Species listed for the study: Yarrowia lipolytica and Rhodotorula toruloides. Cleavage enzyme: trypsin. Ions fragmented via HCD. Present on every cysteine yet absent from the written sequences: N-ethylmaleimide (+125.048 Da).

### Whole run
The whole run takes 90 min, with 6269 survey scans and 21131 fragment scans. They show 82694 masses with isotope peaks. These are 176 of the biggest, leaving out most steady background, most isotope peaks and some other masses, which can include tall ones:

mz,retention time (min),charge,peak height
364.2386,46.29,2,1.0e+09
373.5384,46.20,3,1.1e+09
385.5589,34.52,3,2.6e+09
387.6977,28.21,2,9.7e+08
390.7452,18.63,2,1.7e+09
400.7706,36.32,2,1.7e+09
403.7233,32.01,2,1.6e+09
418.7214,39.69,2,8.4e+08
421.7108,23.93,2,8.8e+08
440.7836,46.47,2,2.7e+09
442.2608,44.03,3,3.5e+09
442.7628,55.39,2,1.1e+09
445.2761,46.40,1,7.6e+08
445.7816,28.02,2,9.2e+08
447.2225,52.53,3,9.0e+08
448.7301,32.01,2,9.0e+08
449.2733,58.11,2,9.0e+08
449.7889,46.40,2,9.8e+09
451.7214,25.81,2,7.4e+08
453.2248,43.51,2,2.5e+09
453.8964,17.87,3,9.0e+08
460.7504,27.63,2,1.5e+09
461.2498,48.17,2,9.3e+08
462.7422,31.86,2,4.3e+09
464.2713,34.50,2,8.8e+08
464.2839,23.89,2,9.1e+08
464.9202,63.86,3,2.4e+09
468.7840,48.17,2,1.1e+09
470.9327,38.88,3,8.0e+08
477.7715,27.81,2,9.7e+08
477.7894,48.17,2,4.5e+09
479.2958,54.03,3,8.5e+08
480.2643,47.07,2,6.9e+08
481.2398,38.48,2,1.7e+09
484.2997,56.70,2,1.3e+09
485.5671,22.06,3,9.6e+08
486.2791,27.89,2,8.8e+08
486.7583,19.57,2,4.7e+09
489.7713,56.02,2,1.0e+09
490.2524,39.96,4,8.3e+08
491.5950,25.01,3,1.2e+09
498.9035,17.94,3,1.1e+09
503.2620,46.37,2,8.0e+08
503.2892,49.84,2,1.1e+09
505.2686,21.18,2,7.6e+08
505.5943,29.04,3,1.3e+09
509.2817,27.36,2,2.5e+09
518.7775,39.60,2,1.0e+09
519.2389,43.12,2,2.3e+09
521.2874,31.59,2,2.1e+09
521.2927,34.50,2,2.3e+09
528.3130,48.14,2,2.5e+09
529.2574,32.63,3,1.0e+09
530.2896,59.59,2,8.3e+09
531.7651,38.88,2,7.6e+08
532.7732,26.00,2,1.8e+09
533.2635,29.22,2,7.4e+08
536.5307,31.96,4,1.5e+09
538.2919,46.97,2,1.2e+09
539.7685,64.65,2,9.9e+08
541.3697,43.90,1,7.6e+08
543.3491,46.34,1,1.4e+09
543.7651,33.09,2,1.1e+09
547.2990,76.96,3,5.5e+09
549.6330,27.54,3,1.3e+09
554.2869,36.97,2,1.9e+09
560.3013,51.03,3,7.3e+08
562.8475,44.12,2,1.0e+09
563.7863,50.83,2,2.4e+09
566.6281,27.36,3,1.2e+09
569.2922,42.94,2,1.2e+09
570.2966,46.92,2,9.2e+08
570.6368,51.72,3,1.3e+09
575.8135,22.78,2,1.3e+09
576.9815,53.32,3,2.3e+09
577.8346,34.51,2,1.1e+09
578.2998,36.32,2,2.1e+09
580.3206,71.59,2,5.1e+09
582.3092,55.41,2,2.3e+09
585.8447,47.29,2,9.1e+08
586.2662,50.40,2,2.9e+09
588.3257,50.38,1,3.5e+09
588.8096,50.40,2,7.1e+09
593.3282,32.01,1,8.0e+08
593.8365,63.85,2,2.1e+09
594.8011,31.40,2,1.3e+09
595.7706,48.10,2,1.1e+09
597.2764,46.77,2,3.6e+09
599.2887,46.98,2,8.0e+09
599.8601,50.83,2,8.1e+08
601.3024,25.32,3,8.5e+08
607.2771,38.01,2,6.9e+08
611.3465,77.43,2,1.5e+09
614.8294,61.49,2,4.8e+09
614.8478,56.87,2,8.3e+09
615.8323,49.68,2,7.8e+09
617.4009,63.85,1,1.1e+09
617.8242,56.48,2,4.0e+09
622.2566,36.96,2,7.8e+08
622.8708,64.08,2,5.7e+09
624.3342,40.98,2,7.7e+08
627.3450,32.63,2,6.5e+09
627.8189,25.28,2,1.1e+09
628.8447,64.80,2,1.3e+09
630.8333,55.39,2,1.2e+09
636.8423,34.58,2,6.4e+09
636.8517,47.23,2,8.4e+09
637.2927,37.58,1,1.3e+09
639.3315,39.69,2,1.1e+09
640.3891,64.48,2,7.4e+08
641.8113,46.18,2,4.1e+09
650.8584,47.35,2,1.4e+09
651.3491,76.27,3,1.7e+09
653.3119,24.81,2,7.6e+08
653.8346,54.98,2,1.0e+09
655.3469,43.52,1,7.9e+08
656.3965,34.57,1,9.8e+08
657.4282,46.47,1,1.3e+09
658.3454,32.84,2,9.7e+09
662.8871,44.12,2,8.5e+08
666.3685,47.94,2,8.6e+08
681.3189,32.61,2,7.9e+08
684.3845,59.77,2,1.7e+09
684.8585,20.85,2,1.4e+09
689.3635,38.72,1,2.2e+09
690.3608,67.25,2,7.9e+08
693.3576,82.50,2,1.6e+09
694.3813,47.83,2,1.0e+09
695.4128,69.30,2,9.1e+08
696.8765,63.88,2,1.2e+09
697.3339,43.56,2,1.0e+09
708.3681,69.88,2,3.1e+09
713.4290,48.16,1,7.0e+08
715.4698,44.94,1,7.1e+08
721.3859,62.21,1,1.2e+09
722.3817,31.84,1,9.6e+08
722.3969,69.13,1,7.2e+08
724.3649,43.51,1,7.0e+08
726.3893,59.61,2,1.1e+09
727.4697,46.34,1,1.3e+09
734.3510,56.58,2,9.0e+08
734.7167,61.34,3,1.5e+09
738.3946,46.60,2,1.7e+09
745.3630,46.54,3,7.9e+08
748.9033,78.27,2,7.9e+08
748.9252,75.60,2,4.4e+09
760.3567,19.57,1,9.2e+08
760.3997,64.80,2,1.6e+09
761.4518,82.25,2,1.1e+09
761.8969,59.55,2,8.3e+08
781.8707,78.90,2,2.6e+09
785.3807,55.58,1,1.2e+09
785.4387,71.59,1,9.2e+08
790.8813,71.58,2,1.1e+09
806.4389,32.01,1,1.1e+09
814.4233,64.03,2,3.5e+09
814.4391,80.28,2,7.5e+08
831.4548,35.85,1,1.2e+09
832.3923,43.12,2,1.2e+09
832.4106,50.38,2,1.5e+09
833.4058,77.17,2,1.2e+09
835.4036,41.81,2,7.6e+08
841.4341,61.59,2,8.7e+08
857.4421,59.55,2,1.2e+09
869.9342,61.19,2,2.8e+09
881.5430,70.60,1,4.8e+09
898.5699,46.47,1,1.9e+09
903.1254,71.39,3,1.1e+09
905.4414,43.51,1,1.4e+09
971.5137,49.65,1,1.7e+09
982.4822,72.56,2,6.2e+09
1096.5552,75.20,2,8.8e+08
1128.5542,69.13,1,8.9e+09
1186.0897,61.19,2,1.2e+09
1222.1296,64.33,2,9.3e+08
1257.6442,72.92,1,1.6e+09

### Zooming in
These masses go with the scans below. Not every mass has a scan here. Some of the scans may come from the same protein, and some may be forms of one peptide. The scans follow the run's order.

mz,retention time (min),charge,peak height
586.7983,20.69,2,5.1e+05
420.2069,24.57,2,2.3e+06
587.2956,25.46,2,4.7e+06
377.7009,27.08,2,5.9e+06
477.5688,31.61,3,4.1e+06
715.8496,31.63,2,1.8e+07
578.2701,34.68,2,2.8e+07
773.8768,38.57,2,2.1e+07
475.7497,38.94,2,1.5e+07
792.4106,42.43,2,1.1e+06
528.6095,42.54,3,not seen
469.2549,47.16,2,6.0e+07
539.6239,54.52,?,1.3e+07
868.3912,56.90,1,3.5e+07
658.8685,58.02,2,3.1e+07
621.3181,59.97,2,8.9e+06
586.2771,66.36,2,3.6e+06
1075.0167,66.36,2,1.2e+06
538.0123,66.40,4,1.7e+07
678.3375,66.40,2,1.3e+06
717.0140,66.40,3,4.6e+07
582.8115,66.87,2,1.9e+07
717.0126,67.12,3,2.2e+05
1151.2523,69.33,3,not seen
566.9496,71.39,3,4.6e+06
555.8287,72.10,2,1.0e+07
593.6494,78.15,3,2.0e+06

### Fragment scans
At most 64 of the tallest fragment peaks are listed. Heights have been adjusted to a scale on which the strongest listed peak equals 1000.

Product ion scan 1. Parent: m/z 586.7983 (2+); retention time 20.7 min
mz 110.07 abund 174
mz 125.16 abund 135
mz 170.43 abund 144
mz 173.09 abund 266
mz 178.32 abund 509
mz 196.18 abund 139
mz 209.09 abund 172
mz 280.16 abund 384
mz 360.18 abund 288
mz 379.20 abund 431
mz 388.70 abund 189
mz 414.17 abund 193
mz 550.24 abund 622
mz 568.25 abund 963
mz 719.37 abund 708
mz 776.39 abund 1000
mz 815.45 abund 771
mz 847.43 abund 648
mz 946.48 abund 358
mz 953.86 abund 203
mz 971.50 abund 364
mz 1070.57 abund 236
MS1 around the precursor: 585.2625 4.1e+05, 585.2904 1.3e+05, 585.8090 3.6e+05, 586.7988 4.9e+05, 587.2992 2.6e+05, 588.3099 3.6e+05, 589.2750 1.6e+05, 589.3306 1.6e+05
Leading candidate: EPVAGPSTATSR (probable, 90%)
Source protein: FGENESH: predicted gene_3.201 protein (FGENESH: predicted gene_3.201, A0A0K3C849)
Peak labels:
- 719.37: y7
- 360.18: y7(2+)
- 776.39: y8
- 388.70: y8(2+)
- 847.43: y9
- 946.48: y10
- 209.09: b2-H2O
- 379.20: b4-H2O
- 173.09: TA internal

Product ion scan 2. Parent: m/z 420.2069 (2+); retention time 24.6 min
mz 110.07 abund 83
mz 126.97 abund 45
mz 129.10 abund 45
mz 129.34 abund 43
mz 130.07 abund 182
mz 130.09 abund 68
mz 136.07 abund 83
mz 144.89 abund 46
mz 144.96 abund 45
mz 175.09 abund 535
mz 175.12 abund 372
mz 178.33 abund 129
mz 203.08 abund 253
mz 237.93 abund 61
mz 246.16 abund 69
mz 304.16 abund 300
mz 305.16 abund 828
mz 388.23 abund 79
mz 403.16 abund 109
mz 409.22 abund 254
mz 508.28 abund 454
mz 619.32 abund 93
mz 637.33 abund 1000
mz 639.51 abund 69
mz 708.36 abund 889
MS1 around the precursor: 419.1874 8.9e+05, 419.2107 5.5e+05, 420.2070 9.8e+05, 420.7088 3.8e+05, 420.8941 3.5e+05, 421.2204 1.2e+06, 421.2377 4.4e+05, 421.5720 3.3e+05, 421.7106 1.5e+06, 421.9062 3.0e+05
Leading candidate: MAEVYAR (confident, 99%)
Source protein: Proteophosphoglycan ppg4 (FGENESH: predicted gene_8.250, A0A0K3CFN4)
Peak labels:
- 175.12: y1
- 246.16: y2
- 409.22: y3
- 508.28: y4
- 637.33: y5
- 708.36: y6
- 203.08: b2
- 619.32: y5-H2O
- 175.09: a2
- 136.07: immonium Y

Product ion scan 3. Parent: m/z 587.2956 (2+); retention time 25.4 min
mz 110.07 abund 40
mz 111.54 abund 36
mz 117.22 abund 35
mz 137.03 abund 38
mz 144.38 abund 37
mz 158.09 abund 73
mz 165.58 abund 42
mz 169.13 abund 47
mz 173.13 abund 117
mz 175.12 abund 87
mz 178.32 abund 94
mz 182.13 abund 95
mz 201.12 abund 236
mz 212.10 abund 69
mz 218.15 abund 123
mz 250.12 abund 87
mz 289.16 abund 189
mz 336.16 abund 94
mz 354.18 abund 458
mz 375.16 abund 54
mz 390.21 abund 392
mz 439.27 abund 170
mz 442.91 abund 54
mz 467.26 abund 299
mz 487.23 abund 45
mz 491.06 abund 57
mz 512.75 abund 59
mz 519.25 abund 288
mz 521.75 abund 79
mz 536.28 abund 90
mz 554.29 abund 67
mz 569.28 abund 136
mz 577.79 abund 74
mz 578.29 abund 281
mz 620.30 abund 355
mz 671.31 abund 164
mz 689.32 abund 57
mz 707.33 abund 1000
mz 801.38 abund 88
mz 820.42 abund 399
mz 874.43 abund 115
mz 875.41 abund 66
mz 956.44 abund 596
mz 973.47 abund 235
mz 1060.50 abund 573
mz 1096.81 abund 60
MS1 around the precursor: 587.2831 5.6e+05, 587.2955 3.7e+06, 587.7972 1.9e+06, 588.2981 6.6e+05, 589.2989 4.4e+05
Leading candidate: LSH[Oxidation]ISTETGGR (probable, 90%)
Source protein: Proteophosphoglycan ppg4 (FGENESH: predicted gene_6.49, A0A0K3CJA1)
Peak labels:
- 175.12: y1
- 289.16: y3
- 390.21: y4
- 519.25: y5
- 620.30: y6
- 707.33: y7
- 820.42: y8
- 973.47: y9
- 487.23: y9(2+)
- 1060.50: y10
- 201.12: b2
- 354.18: b3
- 467.26: b4
- 554.29: b5
- 158.09: y1-NH3
- 689.32: y7-H2O
- 956.44: y9-NH3
- 521.75: y10-H2O(2+)
- 336.16: b3-H2O
- 536.28: b5-H2O
- 173.13: a2
- 439.27: a4
- 578.29: precursor-H2O(2+)
- 110.07: immonium H

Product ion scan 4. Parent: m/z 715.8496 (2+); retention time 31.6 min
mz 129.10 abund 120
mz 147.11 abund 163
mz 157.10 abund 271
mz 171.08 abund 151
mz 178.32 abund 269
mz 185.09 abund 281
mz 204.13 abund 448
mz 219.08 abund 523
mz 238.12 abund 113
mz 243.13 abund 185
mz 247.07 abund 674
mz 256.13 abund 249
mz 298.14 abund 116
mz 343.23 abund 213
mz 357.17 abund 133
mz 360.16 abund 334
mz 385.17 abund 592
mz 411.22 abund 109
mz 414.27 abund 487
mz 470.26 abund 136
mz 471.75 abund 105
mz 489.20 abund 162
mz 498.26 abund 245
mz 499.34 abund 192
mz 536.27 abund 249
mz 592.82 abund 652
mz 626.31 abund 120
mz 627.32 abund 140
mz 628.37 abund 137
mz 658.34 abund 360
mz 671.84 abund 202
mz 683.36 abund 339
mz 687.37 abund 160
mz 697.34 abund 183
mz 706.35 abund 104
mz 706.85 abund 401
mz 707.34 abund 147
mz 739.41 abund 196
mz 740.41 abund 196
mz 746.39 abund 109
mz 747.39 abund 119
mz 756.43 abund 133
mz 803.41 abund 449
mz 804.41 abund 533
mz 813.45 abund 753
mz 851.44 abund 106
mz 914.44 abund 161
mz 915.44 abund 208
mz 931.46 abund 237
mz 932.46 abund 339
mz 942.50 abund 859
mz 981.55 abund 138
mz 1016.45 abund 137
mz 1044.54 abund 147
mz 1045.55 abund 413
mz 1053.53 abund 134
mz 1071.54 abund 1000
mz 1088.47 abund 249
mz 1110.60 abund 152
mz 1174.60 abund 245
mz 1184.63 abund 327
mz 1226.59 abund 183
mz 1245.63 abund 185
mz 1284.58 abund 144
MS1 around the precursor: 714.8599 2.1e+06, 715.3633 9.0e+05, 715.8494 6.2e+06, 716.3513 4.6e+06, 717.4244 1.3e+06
Leading candidate: DMLEEGQERPVK (confident, 99%)
Source protein: Rrp15p-domain containing protein (FGENESH: predicted gene_3.144, A0A0K3CB27)
Peak labels:
- 147.11: y1
- 343.23: y3
- 499.34: y4
- 628.37: y5
- 756.43: y6
- 813.45: y7
- 942.50: y8
- 471.75: y8(2+)
- 1071.54: y9
- 536.27: y9(2+)
- 1184.63: y10
- 592.82: y10(2+)
- 658.34: y11(2+)
- 247.07: b2
- 360.16: b3
- 489.20: b4
- 1088.47: b9
- 1284.58: b11
- 129.10: y1-H2O
- 739.41: y6-NH3
- 1053.53: y9-H2O
- 219.08: a2
- 706.85: precursor-H2O(2+)
- 707.34: precursor-NH3(2+)
- 243.13: LE internal

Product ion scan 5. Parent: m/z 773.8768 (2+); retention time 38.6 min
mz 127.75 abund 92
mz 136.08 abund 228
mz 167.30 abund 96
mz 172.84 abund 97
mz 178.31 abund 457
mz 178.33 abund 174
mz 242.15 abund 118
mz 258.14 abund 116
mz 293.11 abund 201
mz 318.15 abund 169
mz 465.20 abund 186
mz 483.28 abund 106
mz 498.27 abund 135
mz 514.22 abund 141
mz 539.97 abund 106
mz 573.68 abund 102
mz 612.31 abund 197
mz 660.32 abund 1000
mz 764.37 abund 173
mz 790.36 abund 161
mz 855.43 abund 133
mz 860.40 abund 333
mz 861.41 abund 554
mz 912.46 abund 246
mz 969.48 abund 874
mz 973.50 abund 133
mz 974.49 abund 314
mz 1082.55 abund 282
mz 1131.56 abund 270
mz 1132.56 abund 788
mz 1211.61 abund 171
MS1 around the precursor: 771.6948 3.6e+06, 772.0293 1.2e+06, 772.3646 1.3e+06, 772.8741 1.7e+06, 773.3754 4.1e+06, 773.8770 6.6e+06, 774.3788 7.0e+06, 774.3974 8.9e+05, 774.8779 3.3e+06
Leading candidate: ATYELGGTAANPEPR (confident, 99%)
Source protein: SPX domain-domain containing protein (FGENESH: predicted gene_10.197, A0A0K3CIK8)
Peak labels:
- 498.27: y4
- 612.31: y5
- 855.43: y8
- 912.46: y9
- 969.48: y10
- 1082.55: y11
- 1211.61: y12
- 465.20: b4
- 318.15: b3-H2O
- 136.08: immonium Y

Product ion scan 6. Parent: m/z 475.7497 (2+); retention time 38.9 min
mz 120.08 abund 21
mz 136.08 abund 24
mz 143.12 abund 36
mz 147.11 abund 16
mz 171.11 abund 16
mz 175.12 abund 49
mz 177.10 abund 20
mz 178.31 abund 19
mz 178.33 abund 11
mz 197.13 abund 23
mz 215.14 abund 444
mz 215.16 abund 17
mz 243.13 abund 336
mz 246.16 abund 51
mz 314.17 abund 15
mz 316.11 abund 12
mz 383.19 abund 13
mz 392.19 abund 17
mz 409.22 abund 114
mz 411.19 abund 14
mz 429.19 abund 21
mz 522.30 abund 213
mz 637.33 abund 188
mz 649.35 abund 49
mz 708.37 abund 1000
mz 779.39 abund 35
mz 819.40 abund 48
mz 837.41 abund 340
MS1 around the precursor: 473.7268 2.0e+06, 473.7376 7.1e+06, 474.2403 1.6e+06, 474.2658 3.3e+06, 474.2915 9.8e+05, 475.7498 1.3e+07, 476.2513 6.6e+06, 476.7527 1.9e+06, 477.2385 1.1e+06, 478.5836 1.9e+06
Leading candidate: LEADLYAR (confident, 99%)
Source protein: RBR-type E3 ubiquitin transferase (FGENESH: predicted gene_9.93, A0A0K3CNY1)
Peak labels:
- 175.12: y1
- 246.16: y2
- 409.22: y3
- 522.30: y4
- 637.33: y5
- 708.37: y6
- 837.41: y7
- 243.13: b2
- 314.17: b3
- 429.19: b4
- 392.19: y3-NH3
- 819.40: y7-H2O
- 411.19: b4-H2O
- 215.14: a2
- 316.11: EAD internal
- 136.08: immonium Y

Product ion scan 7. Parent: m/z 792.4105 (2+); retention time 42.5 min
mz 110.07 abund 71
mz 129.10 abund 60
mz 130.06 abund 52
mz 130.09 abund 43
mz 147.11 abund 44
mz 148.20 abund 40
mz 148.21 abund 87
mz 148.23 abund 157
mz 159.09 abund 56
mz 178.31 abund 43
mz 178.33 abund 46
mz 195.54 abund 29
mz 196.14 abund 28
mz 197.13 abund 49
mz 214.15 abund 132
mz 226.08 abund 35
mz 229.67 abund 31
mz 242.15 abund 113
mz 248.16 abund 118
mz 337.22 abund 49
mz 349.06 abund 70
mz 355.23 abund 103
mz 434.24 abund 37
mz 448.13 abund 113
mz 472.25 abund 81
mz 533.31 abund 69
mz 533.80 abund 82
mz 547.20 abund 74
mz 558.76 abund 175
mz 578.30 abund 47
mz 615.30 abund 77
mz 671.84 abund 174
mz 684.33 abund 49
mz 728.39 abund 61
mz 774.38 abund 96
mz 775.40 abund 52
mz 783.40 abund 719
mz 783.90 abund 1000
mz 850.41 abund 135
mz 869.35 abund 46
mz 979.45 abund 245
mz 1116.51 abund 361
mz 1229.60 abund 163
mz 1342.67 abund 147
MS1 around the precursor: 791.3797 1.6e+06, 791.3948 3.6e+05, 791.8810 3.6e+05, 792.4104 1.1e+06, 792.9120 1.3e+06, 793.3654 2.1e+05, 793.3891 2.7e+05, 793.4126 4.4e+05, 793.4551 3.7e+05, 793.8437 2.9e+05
Leading candidate: QILLHEGNTSGWTK (confident, 99%)
Source protein: Pyridoxal phosphate-dependent transferase (FGENESH: predicted gene_6.377, A0A0K3CCW5)
Peak labels:
- 147.11: y1
- 248.16: y2
- 434.24: y3
- 578.30: y5
- 850.41: y8
- 979.45: y9
- 1116.51: y10
- 558.76: y10(2+)
- 1229.60: y11
- 615.30: y11(2+)
- 1342.67: y12
- 671.84: y12(2+)
- 728.39: y13(2+)
- 242.15: b2
- 355.23: b3
- 129.10: y1-H2O
- 130.09: y1-NH3
- 337.22: b3-H2O
- 214.15: a2
- 783.40: precursor-H2O(2+)
- 783.90: precursor-NH3(2+)
- 110.07: immonium H
- 159.09: immonium W

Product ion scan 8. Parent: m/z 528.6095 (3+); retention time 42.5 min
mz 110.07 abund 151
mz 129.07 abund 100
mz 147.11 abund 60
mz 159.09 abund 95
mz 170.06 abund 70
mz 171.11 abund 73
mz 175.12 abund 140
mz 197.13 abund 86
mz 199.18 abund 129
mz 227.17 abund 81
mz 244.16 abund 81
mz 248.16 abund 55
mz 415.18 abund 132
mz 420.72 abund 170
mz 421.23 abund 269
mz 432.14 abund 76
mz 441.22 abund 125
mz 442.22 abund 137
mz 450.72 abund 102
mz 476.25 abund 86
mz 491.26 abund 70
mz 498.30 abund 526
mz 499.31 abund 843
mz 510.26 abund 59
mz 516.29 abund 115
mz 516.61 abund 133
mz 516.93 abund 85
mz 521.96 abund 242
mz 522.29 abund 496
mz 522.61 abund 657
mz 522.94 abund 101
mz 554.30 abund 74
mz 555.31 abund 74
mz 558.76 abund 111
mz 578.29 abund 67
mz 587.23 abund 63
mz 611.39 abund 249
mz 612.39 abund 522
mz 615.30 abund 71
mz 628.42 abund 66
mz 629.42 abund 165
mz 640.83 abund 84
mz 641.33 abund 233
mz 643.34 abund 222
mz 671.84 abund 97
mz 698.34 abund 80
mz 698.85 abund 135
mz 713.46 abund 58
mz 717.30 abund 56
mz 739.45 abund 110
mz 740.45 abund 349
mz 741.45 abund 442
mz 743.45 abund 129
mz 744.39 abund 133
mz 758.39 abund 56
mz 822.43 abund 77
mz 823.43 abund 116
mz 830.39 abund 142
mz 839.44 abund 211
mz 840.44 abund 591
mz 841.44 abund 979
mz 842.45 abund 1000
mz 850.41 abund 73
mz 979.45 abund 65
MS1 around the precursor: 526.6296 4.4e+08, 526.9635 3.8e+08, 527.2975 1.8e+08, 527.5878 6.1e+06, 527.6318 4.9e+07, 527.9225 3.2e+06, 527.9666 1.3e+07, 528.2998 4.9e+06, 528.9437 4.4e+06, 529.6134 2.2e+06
Same neutral mass as scan 7, in a different charge state and at about the same time. The peaks in common include scan 7's y1, y2, y5, y8, y9, y10(2+), y11(2+) and y12(2+).
Leading candidate: QILLHEGNTSGWTK (probable, 90%)
Source protein: Pyridoxal phosphate-dependent transferase (FGENESH: predicted gene_6.377, A0A0K3CCW5)
Peak labels:
- 147.11: y1
- 248.16: y2
- 491.26: y4
- 578.29: y5
- 850.41: y8
- 979.45: y9
- 558.76: y10(2+)
- 615.30: y11(2+)
- 671.84: y12(2+)
- 522.61: precursor-H2O(3+)
- 522.94: precursor-NH3(3+)
- 110.07: immonium H
- 159.09: immonium W

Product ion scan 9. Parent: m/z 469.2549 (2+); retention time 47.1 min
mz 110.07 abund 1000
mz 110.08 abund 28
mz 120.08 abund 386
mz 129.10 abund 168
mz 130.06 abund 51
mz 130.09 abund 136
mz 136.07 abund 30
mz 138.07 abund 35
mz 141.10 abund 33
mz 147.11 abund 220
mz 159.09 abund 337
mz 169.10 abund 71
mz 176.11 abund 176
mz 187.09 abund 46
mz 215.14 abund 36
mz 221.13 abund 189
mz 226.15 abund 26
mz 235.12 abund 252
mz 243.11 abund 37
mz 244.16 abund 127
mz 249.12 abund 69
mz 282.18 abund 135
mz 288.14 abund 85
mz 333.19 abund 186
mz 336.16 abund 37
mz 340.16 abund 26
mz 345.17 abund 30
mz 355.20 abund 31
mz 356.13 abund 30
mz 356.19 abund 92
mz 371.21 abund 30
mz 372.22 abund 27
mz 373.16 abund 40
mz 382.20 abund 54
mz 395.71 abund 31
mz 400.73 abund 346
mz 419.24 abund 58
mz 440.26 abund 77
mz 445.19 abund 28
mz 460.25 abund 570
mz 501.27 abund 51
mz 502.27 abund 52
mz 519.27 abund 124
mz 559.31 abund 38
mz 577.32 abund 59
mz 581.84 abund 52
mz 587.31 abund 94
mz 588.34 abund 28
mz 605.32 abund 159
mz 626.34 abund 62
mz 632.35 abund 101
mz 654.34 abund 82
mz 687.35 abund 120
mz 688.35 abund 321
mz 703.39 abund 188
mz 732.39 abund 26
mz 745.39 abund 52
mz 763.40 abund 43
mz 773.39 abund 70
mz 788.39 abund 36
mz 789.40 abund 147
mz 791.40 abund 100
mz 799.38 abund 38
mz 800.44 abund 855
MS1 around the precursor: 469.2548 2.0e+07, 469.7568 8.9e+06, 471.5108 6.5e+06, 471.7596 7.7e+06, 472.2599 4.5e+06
Leading candidate: HPALWWK (confident, 99%)
Source protein: Proteophosphoglycan ppg4 (FGENESH: predicted gene_6.49, A0A0K3CJA1)
Peak labels:
- 147.11: y1
- 333.19: y2
- 519.27: y3
- 632.35: y4
- 703.39: y5
- 800.44: y6
- 400.73: y6(2+)
- 235.12: b2
- 419.24: b4
- 605.32: b5
- 791.40: b6
- 129.10: y1-H2O
- 130.09: y1-NH3
- 288.14: b3-H2O
- 587.31: b5-H2O
- 773.39: b6-H2O
- 577.32: a5
- 763.40: a6
- 460.25: precursor-H2O(2+)
- 141.10: PA-CO internal
- 169.10: PA internal
- 282.18: PAL internal
- 345.17: WW-CO internal
- 371.21: ALW internal
- 373.16: WW internal
- 654.34: PALWW internal
- 110.07: immonium H
- 159.09: immonium W

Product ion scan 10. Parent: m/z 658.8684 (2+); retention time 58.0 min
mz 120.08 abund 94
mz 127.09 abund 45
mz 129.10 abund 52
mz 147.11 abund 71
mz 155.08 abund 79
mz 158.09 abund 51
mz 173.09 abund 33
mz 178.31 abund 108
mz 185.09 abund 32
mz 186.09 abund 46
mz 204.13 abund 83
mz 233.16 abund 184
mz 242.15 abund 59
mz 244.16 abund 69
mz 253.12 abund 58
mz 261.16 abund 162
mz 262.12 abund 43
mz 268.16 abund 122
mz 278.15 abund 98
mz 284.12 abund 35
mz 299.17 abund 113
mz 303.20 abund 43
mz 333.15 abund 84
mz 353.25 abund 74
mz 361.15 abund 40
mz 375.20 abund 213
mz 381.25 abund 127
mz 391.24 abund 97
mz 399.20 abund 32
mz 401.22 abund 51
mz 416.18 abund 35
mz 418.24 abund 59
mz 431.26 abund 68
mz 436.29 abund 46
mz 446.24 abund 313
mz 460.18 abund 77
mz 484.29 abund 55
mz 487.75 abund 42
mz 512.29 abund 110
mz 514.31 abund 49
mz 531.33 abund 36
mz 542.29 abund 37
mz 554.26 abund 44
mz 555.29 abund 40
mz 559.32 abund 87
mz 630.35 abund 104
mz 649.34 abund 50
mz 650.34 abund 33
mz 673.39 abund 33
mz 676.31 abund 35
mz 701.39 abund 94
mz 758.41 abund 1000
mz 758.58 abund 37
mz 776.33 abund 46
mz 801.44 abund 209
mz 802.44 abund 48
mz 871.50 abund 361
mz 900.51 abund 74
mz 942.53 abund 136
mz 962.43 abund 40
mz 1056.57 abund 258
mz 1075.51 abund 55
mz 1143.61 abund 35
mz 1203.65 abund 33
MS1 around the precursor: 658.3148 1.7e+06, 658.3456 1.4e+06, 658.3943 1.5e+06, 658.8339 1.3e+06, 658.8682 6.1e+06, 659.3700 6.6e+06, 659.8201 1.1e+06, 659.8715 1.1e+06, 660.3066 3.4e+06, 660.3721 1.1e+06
Leading candidate: LFNAIGAAQGAVGK (confident, 99%)
Source protein: Rrp15p-domain containing protein (FGENESH: predicted gene_3.144, A0A0K3CB27)
Peak labels:
- 147.11: y1
- 204.13: y2
- 303.20: y3
- 431.26: y5
- 630.35: y7
- 701.39: y8
- 871.50: y10
- 942.53: y11
- 1056.57: y12
- 1203.65: y13
- 261.16: b2
- 375.20: b3
- 446.24: b4
- 559.32: b5
- 758.41: b8
- 129.10: y1-H2O
- 542.29: b5-NH3
- 233.16: a2
- 418.24: a4
- 158.09: NA-CO internal
- 186.09: NA internal
- 242.15: AIG internal
- 262.12: FN internal
- 299.17: NAI internal
- 333.15: FNA internal
- 120.08: immonium F

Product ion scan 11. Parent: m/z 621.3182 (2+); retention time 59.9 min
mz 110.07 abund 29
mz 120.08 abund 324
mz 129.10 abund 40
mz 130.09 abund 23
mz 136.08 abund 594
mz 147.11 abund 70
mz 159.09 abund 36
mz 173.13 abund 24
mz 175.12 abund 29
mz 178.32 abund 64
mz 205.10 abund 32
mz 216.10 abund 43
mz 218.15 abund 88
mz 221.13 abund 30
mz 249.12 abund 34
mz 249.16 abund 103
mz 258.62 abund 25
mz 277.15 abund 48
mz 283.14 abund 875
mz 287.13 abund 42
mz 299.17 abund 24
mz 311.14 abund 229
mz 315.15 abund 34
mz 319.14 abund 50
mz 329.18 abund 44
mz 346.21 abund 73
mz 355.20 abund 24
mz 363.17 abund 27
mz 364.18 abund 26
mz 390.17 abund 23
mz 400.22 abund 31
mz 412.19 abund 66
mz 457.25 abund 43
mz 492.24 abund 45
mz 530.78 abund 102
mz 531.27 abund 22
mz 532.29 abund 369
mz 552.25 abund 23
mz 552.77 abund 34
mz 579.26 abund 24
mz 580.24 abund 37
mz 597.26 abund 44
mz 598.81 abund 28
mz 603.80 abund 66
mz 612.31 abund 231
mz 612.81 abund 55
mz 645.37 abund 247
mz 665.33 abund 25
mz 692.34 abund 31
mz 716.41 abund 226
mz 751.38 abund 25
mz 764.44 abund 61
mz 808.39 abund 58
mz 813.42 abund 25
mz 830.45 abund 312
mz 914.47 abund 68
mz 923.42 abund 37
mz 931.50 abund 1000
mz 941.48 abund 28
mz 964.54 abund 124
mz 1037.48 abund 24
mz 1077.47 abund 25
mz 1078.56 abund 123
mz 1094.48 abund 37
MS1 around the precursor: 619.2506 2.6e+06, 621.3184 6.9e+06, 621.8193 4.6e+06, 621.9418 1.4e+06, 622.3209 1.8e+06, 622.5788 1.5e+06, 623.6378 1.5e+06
Leading candidate: YFTNAIWQAK (confident, 99%)
Source protein: Proteophosphoglycan ppg4 (FGENESH: predicted gene_8.250, A0A0K3CFN4)
Peak labels:
- 147.11: y1
- 218.15: y2
- 346.21: y3
- 532.29: y4
- 645.37: y5
- 716.41: y6
- 830.45: y7
- 931.50: y8
- 1078.56: y9
- 311.14: b2
- 412.19: b3
- 597.26: b5
- 129.10: y1-H2O
- 130.09: y1-NH3
- 329.18: y3-NH3
- 813.42: y7-NH3
- 914.47: y8-NH3
- 457.25: y8-H2O(2+)
- 530.78: y9-H2O(2+)
- 531.27: y9-NH3(2+)
- 579.26: b5-H2O
- 580.24: b5-NH3
- 692.34: b6-H2O
- 283.14: a2
- 612.31: precursor-H2O(2+)
- 612.81: precursor-NH3(2+)
- 216.10: TN internal
- 221.13: FT-CO internal
- 249.12: FT internal
- 287.13: TNA internal
- 299.17: NAI internal
- 315.15: WQ internal
- 363.17: FTN internal
- 400.22: TNAI internal
- 120.08: immonium F
- 136.08: immonium Y
- 159.09: immonium W

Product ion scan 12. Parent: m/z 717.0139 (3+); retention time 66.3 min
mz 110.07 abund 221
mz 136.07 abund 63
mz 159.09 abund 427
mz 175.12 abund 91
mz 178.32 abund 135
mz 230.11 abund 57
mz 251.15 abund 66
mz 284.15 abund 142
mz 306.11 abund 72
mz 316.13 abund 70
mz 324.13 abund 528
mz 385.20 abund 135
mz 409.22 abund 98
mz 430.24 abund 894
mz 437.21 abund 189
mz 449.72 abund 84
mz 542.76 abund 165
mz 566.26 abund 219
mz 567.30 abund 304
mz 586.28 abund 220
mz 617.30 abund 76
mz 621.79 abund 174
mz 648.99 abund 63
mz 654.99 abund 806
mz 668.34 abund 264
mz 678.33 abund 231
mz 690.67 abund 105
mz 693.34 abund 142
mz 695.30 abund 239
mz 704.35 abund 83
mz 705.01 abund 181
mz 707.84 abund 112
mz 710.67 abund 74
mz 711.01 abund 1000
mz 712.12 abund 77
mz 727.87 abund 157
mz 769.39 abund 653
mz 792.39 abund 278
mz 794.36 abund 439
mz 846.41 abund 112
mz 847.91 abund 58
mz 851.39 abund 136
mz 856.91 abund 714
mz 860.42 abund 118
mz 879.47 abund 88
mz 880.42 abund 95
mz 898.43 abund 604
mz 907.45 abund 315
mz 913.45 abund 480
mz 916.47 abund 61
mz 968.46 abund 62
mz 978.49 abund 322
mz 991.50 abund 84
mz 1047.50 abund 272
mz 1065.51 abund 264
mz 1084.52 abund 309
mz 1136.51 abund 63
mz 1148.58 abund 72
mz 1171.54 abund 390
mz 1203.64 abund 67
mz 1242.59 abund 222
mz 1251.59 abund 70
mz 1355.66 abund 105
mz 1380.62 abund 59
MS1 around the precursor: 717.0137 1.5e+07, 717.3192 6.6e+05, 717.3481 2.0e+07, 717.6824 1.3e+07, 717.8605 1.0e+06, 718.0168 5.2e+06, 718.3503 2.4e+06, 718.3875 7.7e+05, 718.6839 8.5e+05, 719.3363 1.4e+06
Leading candidate: ADHLEEVLASWETTHPGTR (confident, 99%)
Source protein: Pyridoxal phosphate-dependent transferase (FGENESH: predicted gene_6.377, A0A0K3CCW5)
Peak labels:
- 175.12: y1
- 430.24: y4
- 567.30: y5
- 284.15: y5(2+)
- 668.34: y6
- 769.39: y7
- 385.20: y7(2+)
- 898.43: y8
- 449.72: y8(2+)
- 1084.52: y9
- 542.76: y9(2+)
- 1171.54: y10
- 586.28: y10(2+)
- 1242.59: y11
- 621.79: y11(2+)
- 1355.66: y12
- 678.33: y12(2+)
- 727.87: y13(2+)
- 792.39: y14(2+)
- 856.91: y15(2+)
- 913.45: y16(2+)
- 654.99: y17(3+)
- 693.34: y18(3+)
- 324.13: b3
- 437.21: b4
- 566.26: b5
- 695.30: b6
- 794.36: b7
- 907.45: b8
- 978.49: b9
- 1065.51: b10
- 1251.59: b11
- 1380.62: b12
- 880.42: y8-H2O
- 847.91: y15-H2O(2+)
- 306.11: b3-H2O
- 1047.50: b10-H2O
- 617.30: b11-H2O(2+)
- 851.39: b15-H2O(2+)
- 409.22: a4
- 711.01: precursor-H2O(3+)
- 251.15: HL internal
- 316.13: WE internal
- 110.07: immonium H
- 159.09: immonium W

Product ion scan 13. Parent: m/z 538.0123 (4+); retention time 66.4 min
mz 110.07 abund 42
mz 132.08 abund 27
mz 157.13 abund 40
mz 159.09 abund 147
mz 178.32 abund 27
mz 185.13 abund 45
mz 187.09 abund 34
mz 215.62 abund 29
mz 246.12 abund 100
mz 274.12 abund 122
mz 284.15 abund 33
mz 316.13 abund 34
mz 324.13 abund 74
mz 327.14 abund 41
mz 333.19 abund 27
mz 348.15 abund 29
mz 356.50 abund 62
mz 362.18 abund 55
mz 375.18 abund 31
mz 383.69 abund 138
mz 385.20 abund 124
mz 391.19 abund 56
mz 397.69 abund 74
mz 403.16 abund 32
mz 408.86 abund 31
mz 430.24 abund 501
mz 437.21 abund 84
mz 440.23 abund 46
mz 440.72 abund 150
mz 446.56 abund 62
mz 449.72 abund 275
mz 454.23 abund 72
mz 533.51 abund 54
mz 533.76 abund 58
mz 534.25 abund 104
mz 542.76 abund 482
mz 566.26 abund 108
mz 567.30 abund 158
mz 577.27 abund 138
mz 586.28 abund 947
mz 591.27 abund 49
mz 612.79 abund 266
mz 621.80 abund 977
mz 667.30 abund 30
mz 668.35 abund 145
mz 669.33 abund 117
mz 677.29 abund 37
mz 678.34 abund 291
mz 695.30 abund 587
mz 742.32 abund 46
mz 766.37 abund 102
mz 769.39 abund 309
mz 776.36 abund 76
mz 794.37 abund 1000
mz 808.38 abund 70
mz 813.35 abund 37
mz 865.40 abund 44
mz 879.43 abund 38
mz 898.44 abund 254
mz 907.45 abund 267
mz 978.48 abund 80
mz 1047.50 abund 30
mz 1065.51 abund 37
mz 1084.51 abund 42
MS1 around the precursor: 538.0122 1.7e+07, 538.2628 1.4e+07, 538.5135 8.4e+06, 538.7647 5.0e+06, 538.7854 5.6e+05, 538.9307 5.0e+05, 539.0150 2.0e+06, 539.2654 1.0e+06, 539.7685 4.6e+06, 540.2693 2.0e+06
Same neutral mass as scan 12, in a different charge state and at about the same time. Shared peaks include that scan's y7(2+), y8, y8(2+), y9, y9(2+), y10(2+), y11(2+) and y12(2+).
Leading candidate: ADHLEEVLASWETTHPGTR (confident, 99%)
Source protein: Pyridoxal phosphate-dependent transferase (FGENESH: predicted gene_6.377, A0A0K3CCW5)
Peak labels:
- 333.19: y3
- 430.24: y4
- 215.62: y4(2+)
- 567.30: y5
- 284.15: y5(2+)
- 668.35: y6
- 769.39: y7
- 385.20: y7(2+)
- 898.44: y8
- 449.72: y8(2+)
- 1084.51: y9
- 542.76: y9(2+)
- 362.18: y9(3+)
- 586.28: y10(2+)
- 391.19: y10(3+)
- 621.80: y11(2+)
- 678.34: y12(2+)
- 324.13: b3
- 437.21: b4
- 566.26: b5
- 695.30: b6
- 348.15: b6(2+)
- 794.37: b7
- 397.69: b7(2+)
- 907.45: b8
- 454.23: b8(2+)
- 978.48: b9
- 1065.51: b10
- 440.72: y8-H2O(2+)
- 534.25: y9-NH3(2+)
- 577.27: y10-H2O(2+)
- 612.79: y11-H2O(2+)
- 669.33: y12-H2O(2+)
- 677.29: b6-H2O
- 776.36: b7-H2O
- 1047.50: b10-H2O
- 667.30: a6
- 766.37: a7
- 533.51: precursor-H2O(4+)
- 533.76: precursor-NH3(4+)
- 157.13: LA-CO internal
- 185.13: LA internal
- 246.12: SW-CO internal
- 274.12: SW internal
- 316.13: WE internal
- 403.16: SWE internal
- 110.07: immonium H
- 159.09: immonium W

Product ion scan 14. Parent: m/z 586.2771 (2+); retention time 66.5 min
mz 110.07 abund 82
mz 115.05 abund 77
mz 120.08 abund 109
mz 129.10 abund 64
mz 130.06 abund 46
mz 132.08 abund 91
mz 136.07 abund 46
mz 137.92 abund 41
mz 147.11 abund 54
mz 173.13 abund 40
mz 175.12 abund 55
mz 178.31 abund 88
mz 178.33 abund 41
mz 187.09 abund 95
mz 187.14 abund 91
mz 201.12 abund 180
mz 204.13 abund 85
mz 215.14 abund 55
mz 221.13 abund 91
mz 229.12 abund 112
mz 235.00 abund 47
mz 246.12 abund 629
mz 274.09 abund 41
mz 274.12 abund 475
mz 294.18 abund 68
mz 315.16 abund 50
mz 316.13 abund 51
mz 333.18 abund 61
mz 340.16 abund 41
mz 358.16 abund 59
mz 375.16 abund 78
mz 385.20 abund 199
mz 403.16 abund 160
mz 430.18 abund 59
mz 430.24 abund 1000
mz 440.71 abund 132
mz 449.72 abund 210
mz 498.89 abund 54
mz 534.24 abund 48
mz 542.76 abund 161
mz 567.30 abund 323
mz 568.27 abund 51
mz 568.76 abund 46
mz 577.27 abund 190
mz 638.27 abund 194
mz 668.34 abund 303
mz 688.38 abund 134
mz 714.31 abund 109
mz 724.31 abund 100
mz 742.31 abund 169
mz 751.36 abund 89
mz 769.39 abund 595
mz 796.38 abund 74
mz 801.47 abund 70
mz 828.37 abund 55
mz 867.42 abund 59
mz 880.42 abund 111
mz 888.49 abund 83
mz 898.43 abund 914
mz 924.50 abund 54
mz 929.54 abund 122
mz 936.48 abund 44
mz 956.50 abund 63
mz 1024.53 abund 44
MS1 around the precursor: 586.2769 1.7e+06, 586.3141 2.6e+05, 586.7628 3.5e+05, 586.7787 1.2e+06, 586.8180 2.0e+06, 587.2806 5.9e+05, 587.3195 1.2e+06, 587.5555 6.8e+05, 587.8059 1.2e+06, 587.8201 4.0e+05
Compared with scan 12, this peptide measures about 977.48 Da lighter. The two peak together, so the shorter may have broken off the longer in the ion source. The peaks in common include scan 12's y4, y5, y6, y7, y7(2+), y8, y8(2+) and y9(2+). Shifted by that mass: that scan's b11 to 274.12 (b2 here).
Leading candidate: SWETTHPGTR (confident, 99%)
Source protein: Pyridoxal phosphate-dependent transferase (FGENESH: predicted gene_6.377, A0A0K3CCW5)
Peak labels:
- 175.12: y1
- 333.18: y3
- 430.24: y4
- 567.30: y5
- 668.34: y6
- 769.39: y7
- 385.20: y7(2+)
- 898.43: y8
- 449.72: y8(2+)
- 542.76: y9(2+)
- 274.12: b2
- 403.16: b3
- 742.31: b6
- 880.42: y8-H2O
- 440.71: y8-H2O(2+)
- 534.24: y9-NH3(2+)
- 246.12: a2
- 375.16: a3
- 714.31: a6
- 577.27: precursor-H2O(2+)
- 316.13: WE internal
- 110.07: immonium H

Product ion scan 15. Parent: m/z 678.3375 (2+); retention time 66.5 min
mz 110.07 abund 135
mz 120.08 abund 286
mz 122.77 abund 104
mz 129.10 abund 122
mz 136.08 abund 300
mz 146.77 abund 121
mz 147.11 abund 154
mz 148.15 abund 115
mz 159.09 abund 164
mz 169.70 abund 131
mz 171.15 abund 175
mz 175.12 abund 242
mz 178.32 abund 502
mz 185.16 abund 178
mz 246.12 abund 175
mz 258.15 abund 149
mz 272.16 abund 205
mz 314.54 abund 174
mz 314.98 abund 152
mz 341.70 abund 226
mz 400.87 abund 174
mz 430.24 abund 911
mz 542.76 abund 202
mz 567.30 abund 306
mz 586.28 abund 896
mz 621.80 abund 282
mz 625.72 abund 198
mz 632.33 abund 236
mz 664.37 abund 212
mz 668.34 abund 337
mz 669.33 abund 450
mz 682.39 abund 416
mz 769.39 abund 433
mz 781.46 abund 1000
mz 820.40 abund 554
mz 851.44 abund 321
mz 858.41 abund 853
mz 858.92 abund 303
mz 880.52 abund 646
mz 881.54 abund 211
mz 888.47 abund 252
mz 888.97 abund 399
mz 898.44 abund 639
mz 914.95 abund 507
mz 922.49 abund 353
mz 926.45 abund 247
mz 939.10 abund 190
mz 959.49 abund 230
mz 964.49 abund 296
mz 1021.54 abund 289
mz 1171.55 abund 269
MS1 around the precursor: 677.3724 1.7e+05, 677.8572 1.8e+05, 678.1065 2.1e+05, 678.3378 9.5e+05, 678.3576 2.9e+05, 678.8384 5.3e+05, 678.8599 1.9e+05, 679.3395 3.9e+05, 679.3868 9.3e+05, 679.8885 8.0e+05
Against scan 14, this peptide measures about 184.12 Da heavier. The two peak together, so the shorter may have broken off the longer in the ion source. The peaks in common include scan 14's y1, y4, y5, y6, y7, y8 and y9(2+). Moved by the same mass: that scan's b6 to 926.45 (b8 here).
Leading candidate: LASWETTHPGTR (confident, 99%)
Source protein: Pyridoxal phosphate-dependent transferase (FGENESH: predicted gene_6.377, A0A0K3CCW5)
Peak labels:
- 175.12: y1
- 430.24: y4
- 567.30: y5
- 668.34: y6
- 769.39: y7
- 898.44: y8
- 542.76: y9(2+)
- 1171.55: y10
- 586.28: y10(2+)
- 621.80: y11(2+)
- 272.16: b3
- 926.45: b8
- 669.33: precursor-H2O(2+)
- 110.07: immonium H
- 159.09: immonium W

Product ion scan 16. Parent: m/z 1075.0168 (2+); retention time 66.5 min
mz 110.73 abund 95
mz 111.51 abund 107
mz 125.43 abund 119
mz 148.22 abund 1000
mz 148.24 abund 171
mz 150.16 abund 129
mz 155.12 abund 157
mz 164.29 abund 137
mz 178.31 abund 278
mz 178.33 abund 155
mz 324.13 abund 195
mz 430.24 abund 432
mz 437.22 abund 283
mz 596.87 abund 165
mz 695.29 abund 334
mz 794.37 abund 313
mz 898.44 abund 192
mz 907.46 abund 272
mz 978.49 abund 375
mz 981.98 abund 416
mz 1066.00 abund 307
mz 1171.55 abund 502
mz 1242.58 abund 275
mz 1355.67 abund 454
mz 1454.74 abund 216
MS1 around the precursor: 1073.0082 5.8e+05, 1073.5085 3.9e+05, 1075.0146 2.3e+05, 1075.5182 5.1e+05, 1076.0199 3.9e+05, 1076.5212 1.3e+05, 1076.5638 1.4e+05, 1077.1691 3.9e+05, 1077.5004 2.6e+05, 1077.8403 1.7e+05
The same neutral mass as scan 12, at another charge and at about the same time. Recurring here: scan 12's b7, b8, b9, y4, y8, y10, y11 and y12.
Leading candidate: ADHLEEVLASWETTHPGTR (confident, 99%)
Source protein: Pyridoxal phosphate-dependent transferase (FGENESH: predicted gene_6.377, A0A0K3CCW5)
Peak labels:
- 430.24: y4
- 898.44: y8
- 1171.55: y10
- 1242.58: y11
- 1355.67: y12
- 1454.74: y13
- 981.98: y17(2+)
- 324.13: b3
- 437.22: b4
- 695.29: b6
- 794.37: b7
- 907.46: b8
- 978.49: b9

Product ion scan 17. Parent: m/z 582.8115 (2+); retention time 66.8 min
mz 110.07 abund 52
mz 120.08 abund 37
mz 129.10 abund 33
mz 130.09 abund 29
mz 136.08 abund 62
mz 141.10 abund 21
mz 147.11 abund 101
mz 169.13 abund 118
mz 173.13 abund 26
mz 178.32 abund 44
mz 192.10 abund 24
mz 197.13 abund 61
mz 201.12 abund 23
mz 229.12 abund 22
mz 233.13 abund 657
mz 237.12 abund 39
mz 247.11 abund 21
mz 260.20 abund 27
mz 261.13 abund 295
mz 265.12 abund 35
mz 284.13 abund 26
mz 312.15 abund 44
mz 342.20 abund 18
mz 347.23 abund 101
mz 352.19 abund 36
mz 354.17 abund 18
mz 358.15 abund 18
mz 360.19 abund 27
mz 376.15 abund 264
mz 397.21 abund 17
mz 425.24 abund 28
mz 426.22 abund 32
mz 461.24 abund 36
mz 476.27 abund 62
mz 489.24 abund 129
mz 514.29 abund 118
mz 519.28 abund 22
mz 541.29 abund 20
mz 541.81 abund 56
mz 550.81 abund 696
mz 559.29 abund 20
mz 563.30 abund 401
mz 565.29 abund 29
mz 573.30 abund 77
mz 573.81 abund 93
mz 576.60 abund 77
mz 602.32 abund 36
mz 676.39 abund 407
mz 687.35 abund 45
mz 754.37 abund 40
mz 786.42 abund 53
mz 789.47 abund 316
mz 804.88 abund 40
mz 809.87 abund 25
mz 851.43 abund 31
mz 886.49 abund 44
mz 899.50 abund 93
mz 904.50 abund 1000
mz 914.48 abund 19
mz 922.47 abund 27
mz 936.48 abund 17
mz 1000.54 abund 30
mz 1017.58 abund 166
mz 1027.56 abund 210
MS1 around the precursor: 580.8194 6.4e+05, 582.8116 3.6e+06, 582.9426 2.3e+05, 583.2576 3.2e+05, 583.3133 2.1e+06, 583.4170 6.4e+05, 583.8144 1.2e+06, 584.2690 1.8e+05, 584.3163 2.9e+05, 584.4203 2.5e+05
Leading candidate: M[Oxidation]LDLLSESLK (confident, 99%)
Source protein: ATP phosphoribosyltransferase (AAT19DRAFT_9888, A0A2T0A1B0)
Peak labels:
- 147.11: y1
- 260.20: y2
- 347.23: y3
- 476.27: y4
- 563.30: y5
- 676.39: y6
- 789.47: y7
- 904.50: y8
- 1017.58: y9
- 261.13: b2
- 376.15: b3
- 489.24: b4
- 602.32: b5
- 129.10: y1-H2O
- 130.09: y1-NH3
- 886.49: y8-H2O
- 197.13: b2-CH4SO
- 312.15: b3-CH4SO
- 358.15: b3-H2O
- 425.24: b4-CH4SO
- 233.13: a2
- 461.24: a4
- 550.81: precursor-CH4SO(2+)
- 573.81: precursor-H2O(2+)
- 173.13: LS-CO internal
- 201.12: LS internal
- 229.12: LD internal
- 342.20: LDL internal

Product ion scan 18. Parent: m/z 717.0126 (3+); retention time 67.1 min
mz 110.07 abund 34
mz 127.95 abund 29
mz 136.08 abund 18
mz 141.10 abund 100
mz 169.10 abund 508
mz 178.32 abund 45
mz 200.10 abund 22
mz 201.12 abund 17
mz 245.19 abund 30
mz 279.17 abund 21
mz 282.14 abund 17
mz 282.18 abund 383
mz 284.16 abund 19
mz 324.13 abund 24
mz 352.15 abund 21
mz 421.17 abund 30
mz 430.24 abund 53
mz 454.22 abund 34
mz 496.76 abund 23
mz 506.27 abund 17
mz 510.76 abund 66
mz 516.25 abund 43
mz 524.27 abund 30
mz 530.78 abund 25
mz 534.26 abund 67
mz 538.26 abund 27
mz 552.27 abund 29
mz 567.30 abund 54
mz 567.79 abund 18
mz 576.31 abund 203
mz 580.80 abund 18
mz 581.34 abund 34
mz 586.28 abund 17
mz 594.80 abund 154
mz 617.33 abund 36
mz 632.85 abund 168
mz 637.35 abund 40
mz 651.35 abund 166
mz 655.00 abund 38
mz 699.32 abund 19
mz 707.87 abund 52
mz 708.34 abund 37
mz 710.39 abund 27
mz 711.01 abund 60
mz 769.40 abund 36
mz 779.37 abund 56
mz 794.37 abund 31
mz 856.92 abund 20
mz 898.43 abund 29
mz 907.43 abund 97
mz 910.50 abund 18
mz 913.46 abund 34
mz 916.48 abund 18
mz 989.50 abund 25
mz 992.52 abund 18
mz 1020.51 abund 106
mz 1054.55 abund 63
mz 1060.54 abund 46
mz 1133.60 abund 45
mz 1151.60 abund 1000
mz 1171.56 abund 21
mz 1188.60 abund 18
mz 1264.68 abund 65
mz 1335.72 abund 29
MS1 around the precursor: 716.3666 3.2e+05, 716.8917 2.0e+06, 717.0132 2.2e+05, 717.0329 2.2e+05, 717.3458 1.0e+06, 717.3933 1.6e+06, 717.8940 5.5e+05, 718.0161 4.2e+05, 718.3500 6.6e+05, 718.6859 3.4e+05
Same neutral mass as scan 16, in a different charge state. The peaks in common include that scan's b3, b7, y4, y8 and y10.
Leading candidate: ADHLEEVLASWETTHPGTR (probable, 90%)
Source protein: Pyridoxal phosphate-dependent transferase (FGENESH: predicted gene_6.377, A0A0K3CCW5)
Peak labels:
- 430.24: y4
- 567.30: y5
- 769.40: y7
- 898.43: y8
- 1171.56: y10
- 586.28: y10(2+)
- 856.92: y15(2+)
- 913.46: y16(2+)
- 655.00: y17(3+)
- 324.13: b3
- 794.37: b7
- 534.26: y9-NH3(2+)
- 524.27: b10-H2O(2+)
- 711.01: precursor-H2O(3+)
- 110.07: immonium H

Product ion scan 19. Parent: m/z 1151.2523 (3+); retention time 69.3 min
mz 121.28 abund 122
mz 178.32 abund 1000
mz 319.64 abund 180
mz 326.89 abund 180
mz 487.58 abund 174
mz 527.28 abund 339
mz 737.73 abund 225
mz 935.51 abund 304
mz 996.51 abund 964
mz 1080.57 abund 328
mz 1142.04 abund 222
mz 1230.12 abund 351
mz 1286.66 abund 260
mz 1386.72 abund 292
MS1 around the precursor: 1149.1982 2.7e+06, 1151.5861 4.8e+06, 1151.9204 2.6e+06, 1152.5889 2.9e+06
Leading candidate: YTSVTQSLLNGAGPAPPAQPNPAHLSTSSIYPSK (possible, 60%); or other (possible, 40%)
Source protein: FGENESH: predicted gene_13.97 protein (FGENESH: predicted gene_13.97, A0A0K3CT62), if the peptide is right
Peak labels:
- 996.51: y19(2+)
- 1080.57: y21(2+)
- 1230.12: y25(2+)
- 1286.66: y26(2+)
- 1386.72: y28(2+)

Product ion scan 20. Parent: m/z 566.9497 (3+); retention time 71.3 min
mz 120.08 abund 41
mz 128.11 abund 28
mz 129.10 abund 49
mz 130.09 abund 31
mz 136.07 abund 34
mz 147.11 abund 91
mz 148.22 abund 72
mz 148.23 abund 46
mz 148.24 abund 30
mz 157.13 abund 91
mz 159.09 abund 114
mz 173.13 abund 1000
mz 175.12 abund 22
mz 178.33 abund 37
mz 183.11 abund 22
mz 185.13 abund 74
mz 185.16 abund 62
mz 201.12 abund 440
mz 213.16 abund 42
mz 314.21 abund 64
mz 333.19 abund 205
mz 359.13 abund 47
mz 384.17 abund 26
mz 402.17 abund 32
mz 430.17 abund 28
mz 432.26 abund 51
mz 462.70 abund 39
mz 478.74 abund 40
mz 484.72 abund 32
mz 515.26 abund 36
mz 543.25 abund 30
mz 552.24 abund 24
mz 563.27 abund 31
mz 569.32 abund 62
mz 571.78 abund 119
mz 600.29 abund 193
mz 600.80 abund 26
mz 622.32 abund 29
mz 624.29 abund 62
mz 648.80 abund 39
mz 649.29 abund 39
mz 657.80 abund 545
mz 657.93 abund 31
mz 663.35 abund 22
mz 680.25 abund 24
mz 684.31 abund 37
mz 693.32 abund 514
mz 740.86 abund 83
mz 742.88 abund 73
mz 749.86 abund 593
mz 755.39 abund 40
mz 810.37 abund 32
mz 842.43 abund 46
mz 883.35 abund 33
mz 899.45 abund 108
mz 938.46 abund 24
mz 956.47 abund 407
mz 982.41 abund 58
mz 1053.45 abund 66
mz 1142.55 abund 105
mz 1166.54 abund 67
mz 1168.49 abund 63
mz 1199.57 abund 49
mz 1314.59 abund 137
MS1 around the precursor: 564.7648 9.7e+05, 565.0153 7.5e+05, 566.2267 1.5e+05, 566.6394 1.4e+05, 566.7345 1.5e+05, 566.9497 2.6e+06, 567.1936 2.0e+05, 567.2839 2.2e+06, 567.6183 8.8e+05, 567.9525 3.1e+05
Leading candidate: TVLAN[Deamidated]GWGGSWHVWK (confident, 99%)
Source protein: Elongator complex protein 2 (AAT19DRAFT_14918, A0A2T0A963)
Peak labels:
- 147.11: y1
- 333.19: y2
- 432.26: y3
- 569.32: y4
- 755.39: y5
- 842.43: y6
- 899.45: y7
- 956.47: y8
- 478.74: y8(2+)
- 1142.55: y9
- 571.78: y9(2+)
- 1199.57: y10
- 600.29: y10(2+)
- 1314.59: y11
- 657.80: y11(2+)
- 693.32: y12(2+)
- 749.86: y13(2+)
- 201.12: b2
- 314.21: b3
- 129.10: y1-H2O
- 130.09: y1-NH3
- 938.46: y8-H2O
- 563.27: y9-NH3(2+)
- 648.80: y11-H2O(2+)
- 649.29: y11-NH3(2+)
- 684.31: y12-H2O(2+)
- 740.86: y13-H2O(2+)
- 183.11: b2-H2O
- 173.13: a2
- 157.13: LA-CO internal
- 185.13: LA internal
- 185.16: VL-CO internal
- 213.16: VL internal
- 359.13: N[Deamidated]GW internal
- 430.17: AN[Deamidated]GW internal
- 159.09: immonium W

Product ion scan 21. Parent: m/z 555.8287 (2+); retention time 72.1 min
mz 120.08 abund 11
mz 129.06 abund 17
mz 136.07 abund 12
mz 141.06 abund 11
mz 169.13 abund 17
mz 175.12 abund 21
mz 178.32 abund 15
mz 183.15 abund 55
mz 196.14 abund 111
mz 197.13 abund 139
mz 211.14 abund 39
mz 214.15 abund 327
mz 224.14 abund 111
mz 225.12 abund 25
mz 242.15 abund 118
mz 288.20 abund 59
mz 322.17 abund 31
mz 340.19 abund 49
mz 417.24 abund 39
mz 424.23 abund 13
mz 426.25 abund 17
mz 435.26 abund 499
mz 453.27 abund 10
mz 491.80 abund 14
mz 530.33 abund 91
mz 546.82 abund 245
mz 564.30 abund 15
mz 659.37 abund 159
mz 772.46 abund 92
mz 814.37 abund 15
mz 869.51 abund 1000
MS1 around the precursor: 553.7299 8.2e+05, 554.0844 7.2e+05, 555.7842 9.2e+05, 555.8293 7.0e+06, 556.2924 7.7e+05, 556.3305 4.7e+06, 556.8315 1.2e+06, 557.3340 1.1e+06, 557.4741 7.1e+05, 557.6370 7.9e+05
Leading candidate: QLPLELELR (confident, 99%)
Source protein: Protein kinase C-terminal domain-containing protein (AAT19DRAFT_10980, A0A2S9ZYL5)
Peak labels:
- 175.12: y1
- 288.20: y2
- 417.24: y3
- 530.33: y4
- 659.37: y5
- 772.46: y6
- 869.51: y7
- 435.26: y7(2+)
- 491.80: y8(2+)
- 242.15: b2
- 426.25: y7-H2O(2+)
- 224.14: b2-H2O
- 225.12: b2-NH3
- 322.17: b3-NH3
- 564.30: b5-NH3
- 214.15: a2
- 546.82: precursor-H2O(2+)
- 183.15: LP-CO internal
- 211.14: LP internal
- 340.19: PLE internal

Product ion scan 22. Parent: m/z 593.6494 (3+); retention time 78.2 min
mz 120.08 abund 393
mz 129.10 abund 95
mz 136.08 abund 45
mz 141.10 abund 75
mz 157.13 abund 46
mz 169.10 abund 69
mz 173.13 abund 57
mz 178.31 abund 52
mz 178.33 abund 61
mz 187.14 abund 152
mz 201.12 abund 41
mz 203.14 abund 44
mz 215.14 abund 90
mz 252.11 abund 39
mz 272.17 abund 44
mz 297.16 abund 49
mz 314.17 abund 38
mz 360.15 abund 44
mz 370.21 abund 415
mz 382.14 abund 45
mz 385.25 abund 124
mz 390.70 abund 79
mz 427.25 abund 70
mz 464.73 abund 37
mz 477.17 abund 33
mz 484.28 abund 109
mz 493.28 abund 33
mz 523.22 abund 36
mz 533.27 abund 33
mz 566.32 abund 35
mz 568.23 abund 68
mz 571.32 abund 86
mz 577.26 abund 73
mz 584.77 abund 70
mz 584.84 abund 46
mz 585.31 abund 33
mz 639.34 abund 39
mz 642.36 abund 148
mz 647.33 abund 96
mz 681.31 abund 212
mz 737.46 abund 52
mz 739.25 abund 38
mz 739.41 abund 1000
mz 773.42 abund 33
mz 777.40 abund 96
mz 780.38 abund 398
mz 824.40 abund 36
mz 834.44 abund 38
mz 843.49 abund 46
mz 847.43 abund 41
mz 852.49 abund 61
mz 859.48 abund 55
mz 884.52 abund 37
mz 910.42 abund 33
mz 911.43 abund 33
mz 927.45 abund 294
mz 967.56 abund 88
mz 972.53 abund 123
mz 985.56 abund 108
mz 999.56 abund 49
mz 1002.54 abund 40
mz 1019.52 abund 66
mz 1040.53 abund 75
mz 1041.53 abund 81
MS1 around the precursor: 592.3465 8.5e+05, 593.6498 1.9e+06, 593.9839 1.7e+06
Leading candidate: NHNMALVFLPAADIPR (confident, 99%)
Source protein: ATP phosphoribosyltransferase (AAT19DRAFT_9888, A0A2T0A1B0)
Peak labels:
- 272.17: y2
- 385.25: y3
- 571.32: y5
- 642.36: y6
- 739.41: y7
- 370.21: y7(2+)
- 852.49: y8
- 999.56: y9
- 252.11: b2
- 568.23: b5
- 681.31: b6
- 780.38: b7
- 390.70: b7(2+)
- 927.45: b8
- 1040.53: b9
- 910.42: b8-NH3
- 141.10: PA-CO internal
- 169.10: PA internal
- 120.08: immonium F
- 911.43: b8-NH3+i
- 1041.53: b9+i

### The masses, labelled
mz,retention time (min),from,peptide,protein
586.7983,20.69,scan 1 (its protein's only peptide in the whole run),EPVAGPSTATSR,FGENESH: predicted gene_3.201 protein (A0A0K3C849) (rests on one peptide)
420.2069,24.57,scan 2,MAEVYAR,Proteophosphoglycan ppg4 (A0A0K3CFN4)
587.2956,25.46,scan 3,LSH[Oxidation]ISTETGGR,Proteophosphoglycan ppg4 (A0A0K3CJA1)
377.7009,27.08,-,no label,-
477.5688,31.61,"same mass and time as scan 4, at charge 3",DMLEEGQERPVK,Rrp15p-domain containing protein (A0A0K3CB27)
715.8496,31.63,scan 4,DMLEEGQERPVK,Rrp15p-domain containing protein (A0A0K3CB27)
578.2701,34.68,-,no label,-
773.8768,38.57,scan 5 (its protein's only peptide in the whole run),ATYELGGTAANPEPR,SPX domain-domain containing protein (A0A0K3CIK8) (rests on one peptide)
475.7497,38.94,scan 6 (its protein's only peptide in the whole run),LEADLYAR,RBR-type E3 ubiquitin transferase (A0A0K3CNY1) (rests on one peptide)
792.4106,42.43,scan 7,QILLHEGNTSGWTK,Pyridoxal phosphate-dependent transferase (A0A0K3CCW5)
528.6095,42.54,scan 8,QILLHEGNTSGWTK,Pyridoxal phosphate-dependent transferase (A0A0K3CCW5)
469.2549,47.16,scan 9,HPALWWK,Proteophosphoglycan ppg4 (A0A0K3CJA1)
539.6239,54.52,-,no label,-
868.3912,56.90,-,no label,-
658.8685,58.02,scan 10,LFNAIGAAQGAVGK,Rrp15p-domain containing protein (A0A0K3CB27)
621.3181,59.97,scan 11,YFTNAIWQAK,Proteophosphoglycan ppg4 (A0A0K3CFN4)
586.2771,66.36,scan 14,SWETTHPGTR,Pyridoxal phosphate-dependent transferase (A0A0K3CCW5)
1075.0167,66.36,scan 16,ADHLEEVLASWETTHPGTR,Pyridoxal phosphate-dependent transferase (A0A0K3CCW5)
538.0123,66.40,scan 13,ADHLEEVLASWETTHPGTR,Pyridoxal phosphate-dependent transferase (A0A0K3CCW5)
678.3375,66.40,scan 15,LASWETTHPGTR,Pyridoxal phosphate-dependent transferase (A0A0K3CCW5)
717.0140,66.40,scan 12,ADHLEEVLASWETTHPGTR,Pyridoxal phosphate-dependent transferase (A0A0K3CCW5)
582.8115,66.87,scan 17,M[Oxidation]LDLLSESLK,ATP phosphoribosyltransferase (A0A2T0A1B0)
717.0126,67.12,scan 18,ADHLEEVLASWETTHPGTR,Pyridoxal phosphate-dependent transferase (A0A0K3CCW5)
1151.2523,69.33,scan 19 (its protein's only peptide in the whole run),YTSVTQSLLNGAGPAPPAQPNPAHLSTSSIYPSK (uncertain),"FGENESH: predicted gene_13.97 protein (A0A0K3CT62), if the peptide is right (rests on one peptide)"
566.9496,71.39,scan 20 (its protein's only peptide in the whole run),TVLAN[Deamidated]GWGGSWHVWK,Elongator complex protein 2 (A0A2T0A963) (rests on one peptide)
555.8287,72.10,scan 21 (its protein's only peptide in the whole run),QLPLELELR,Protein kinase C-terminal domain-containing protein (A0A2S9ZYL5) (rests on one peptide)
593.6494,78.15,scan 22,NHNMALVFLPAADIPR,ATP phosphoribosyltransferase (A0A2T0A1B0)

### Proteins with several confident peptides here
- Scans 2 and 11: 2 peptides of Proteophosphoglycan ppg4 (FGENESH: predicted gene_8.250, A0A0K3CFN4). These scans cover residues 76-82 and 248-257 of its 587 residues.
- Scans 3 and 9: 2 peptides of Proteophosphoglycan ppg4 (FGENESH: predicted gene_6.49, A0A0K3CJA1). These scans cover residues 94-104 and 600-606 of its 606 residues.
- Scans 4 and 10: 2 peptides of Rrp15p-domain containing protein (FGENESH: predicted gene_3.144, A0A0K3CB27). These scans cover residues 84-95 and 221-234 of its 301 residues.
- Scans 7, 8, 12, 13, 14, 15, 16 and 18: 4 peptides of Pyridoxal phosphate-dependent transferase (FGENESH: predicted gene_6.377, A0A0K3CCW5). These scans cover residues 131-144 and 189-207 of its 528 residues.
- Scans 17 and 22: 2 peptides of ATP phosphoribosyltransferase (AAT19DRAFT_9888, A0A2T0A1B0). These scans cover residues 1-10 and 51-66 of its 303 residues.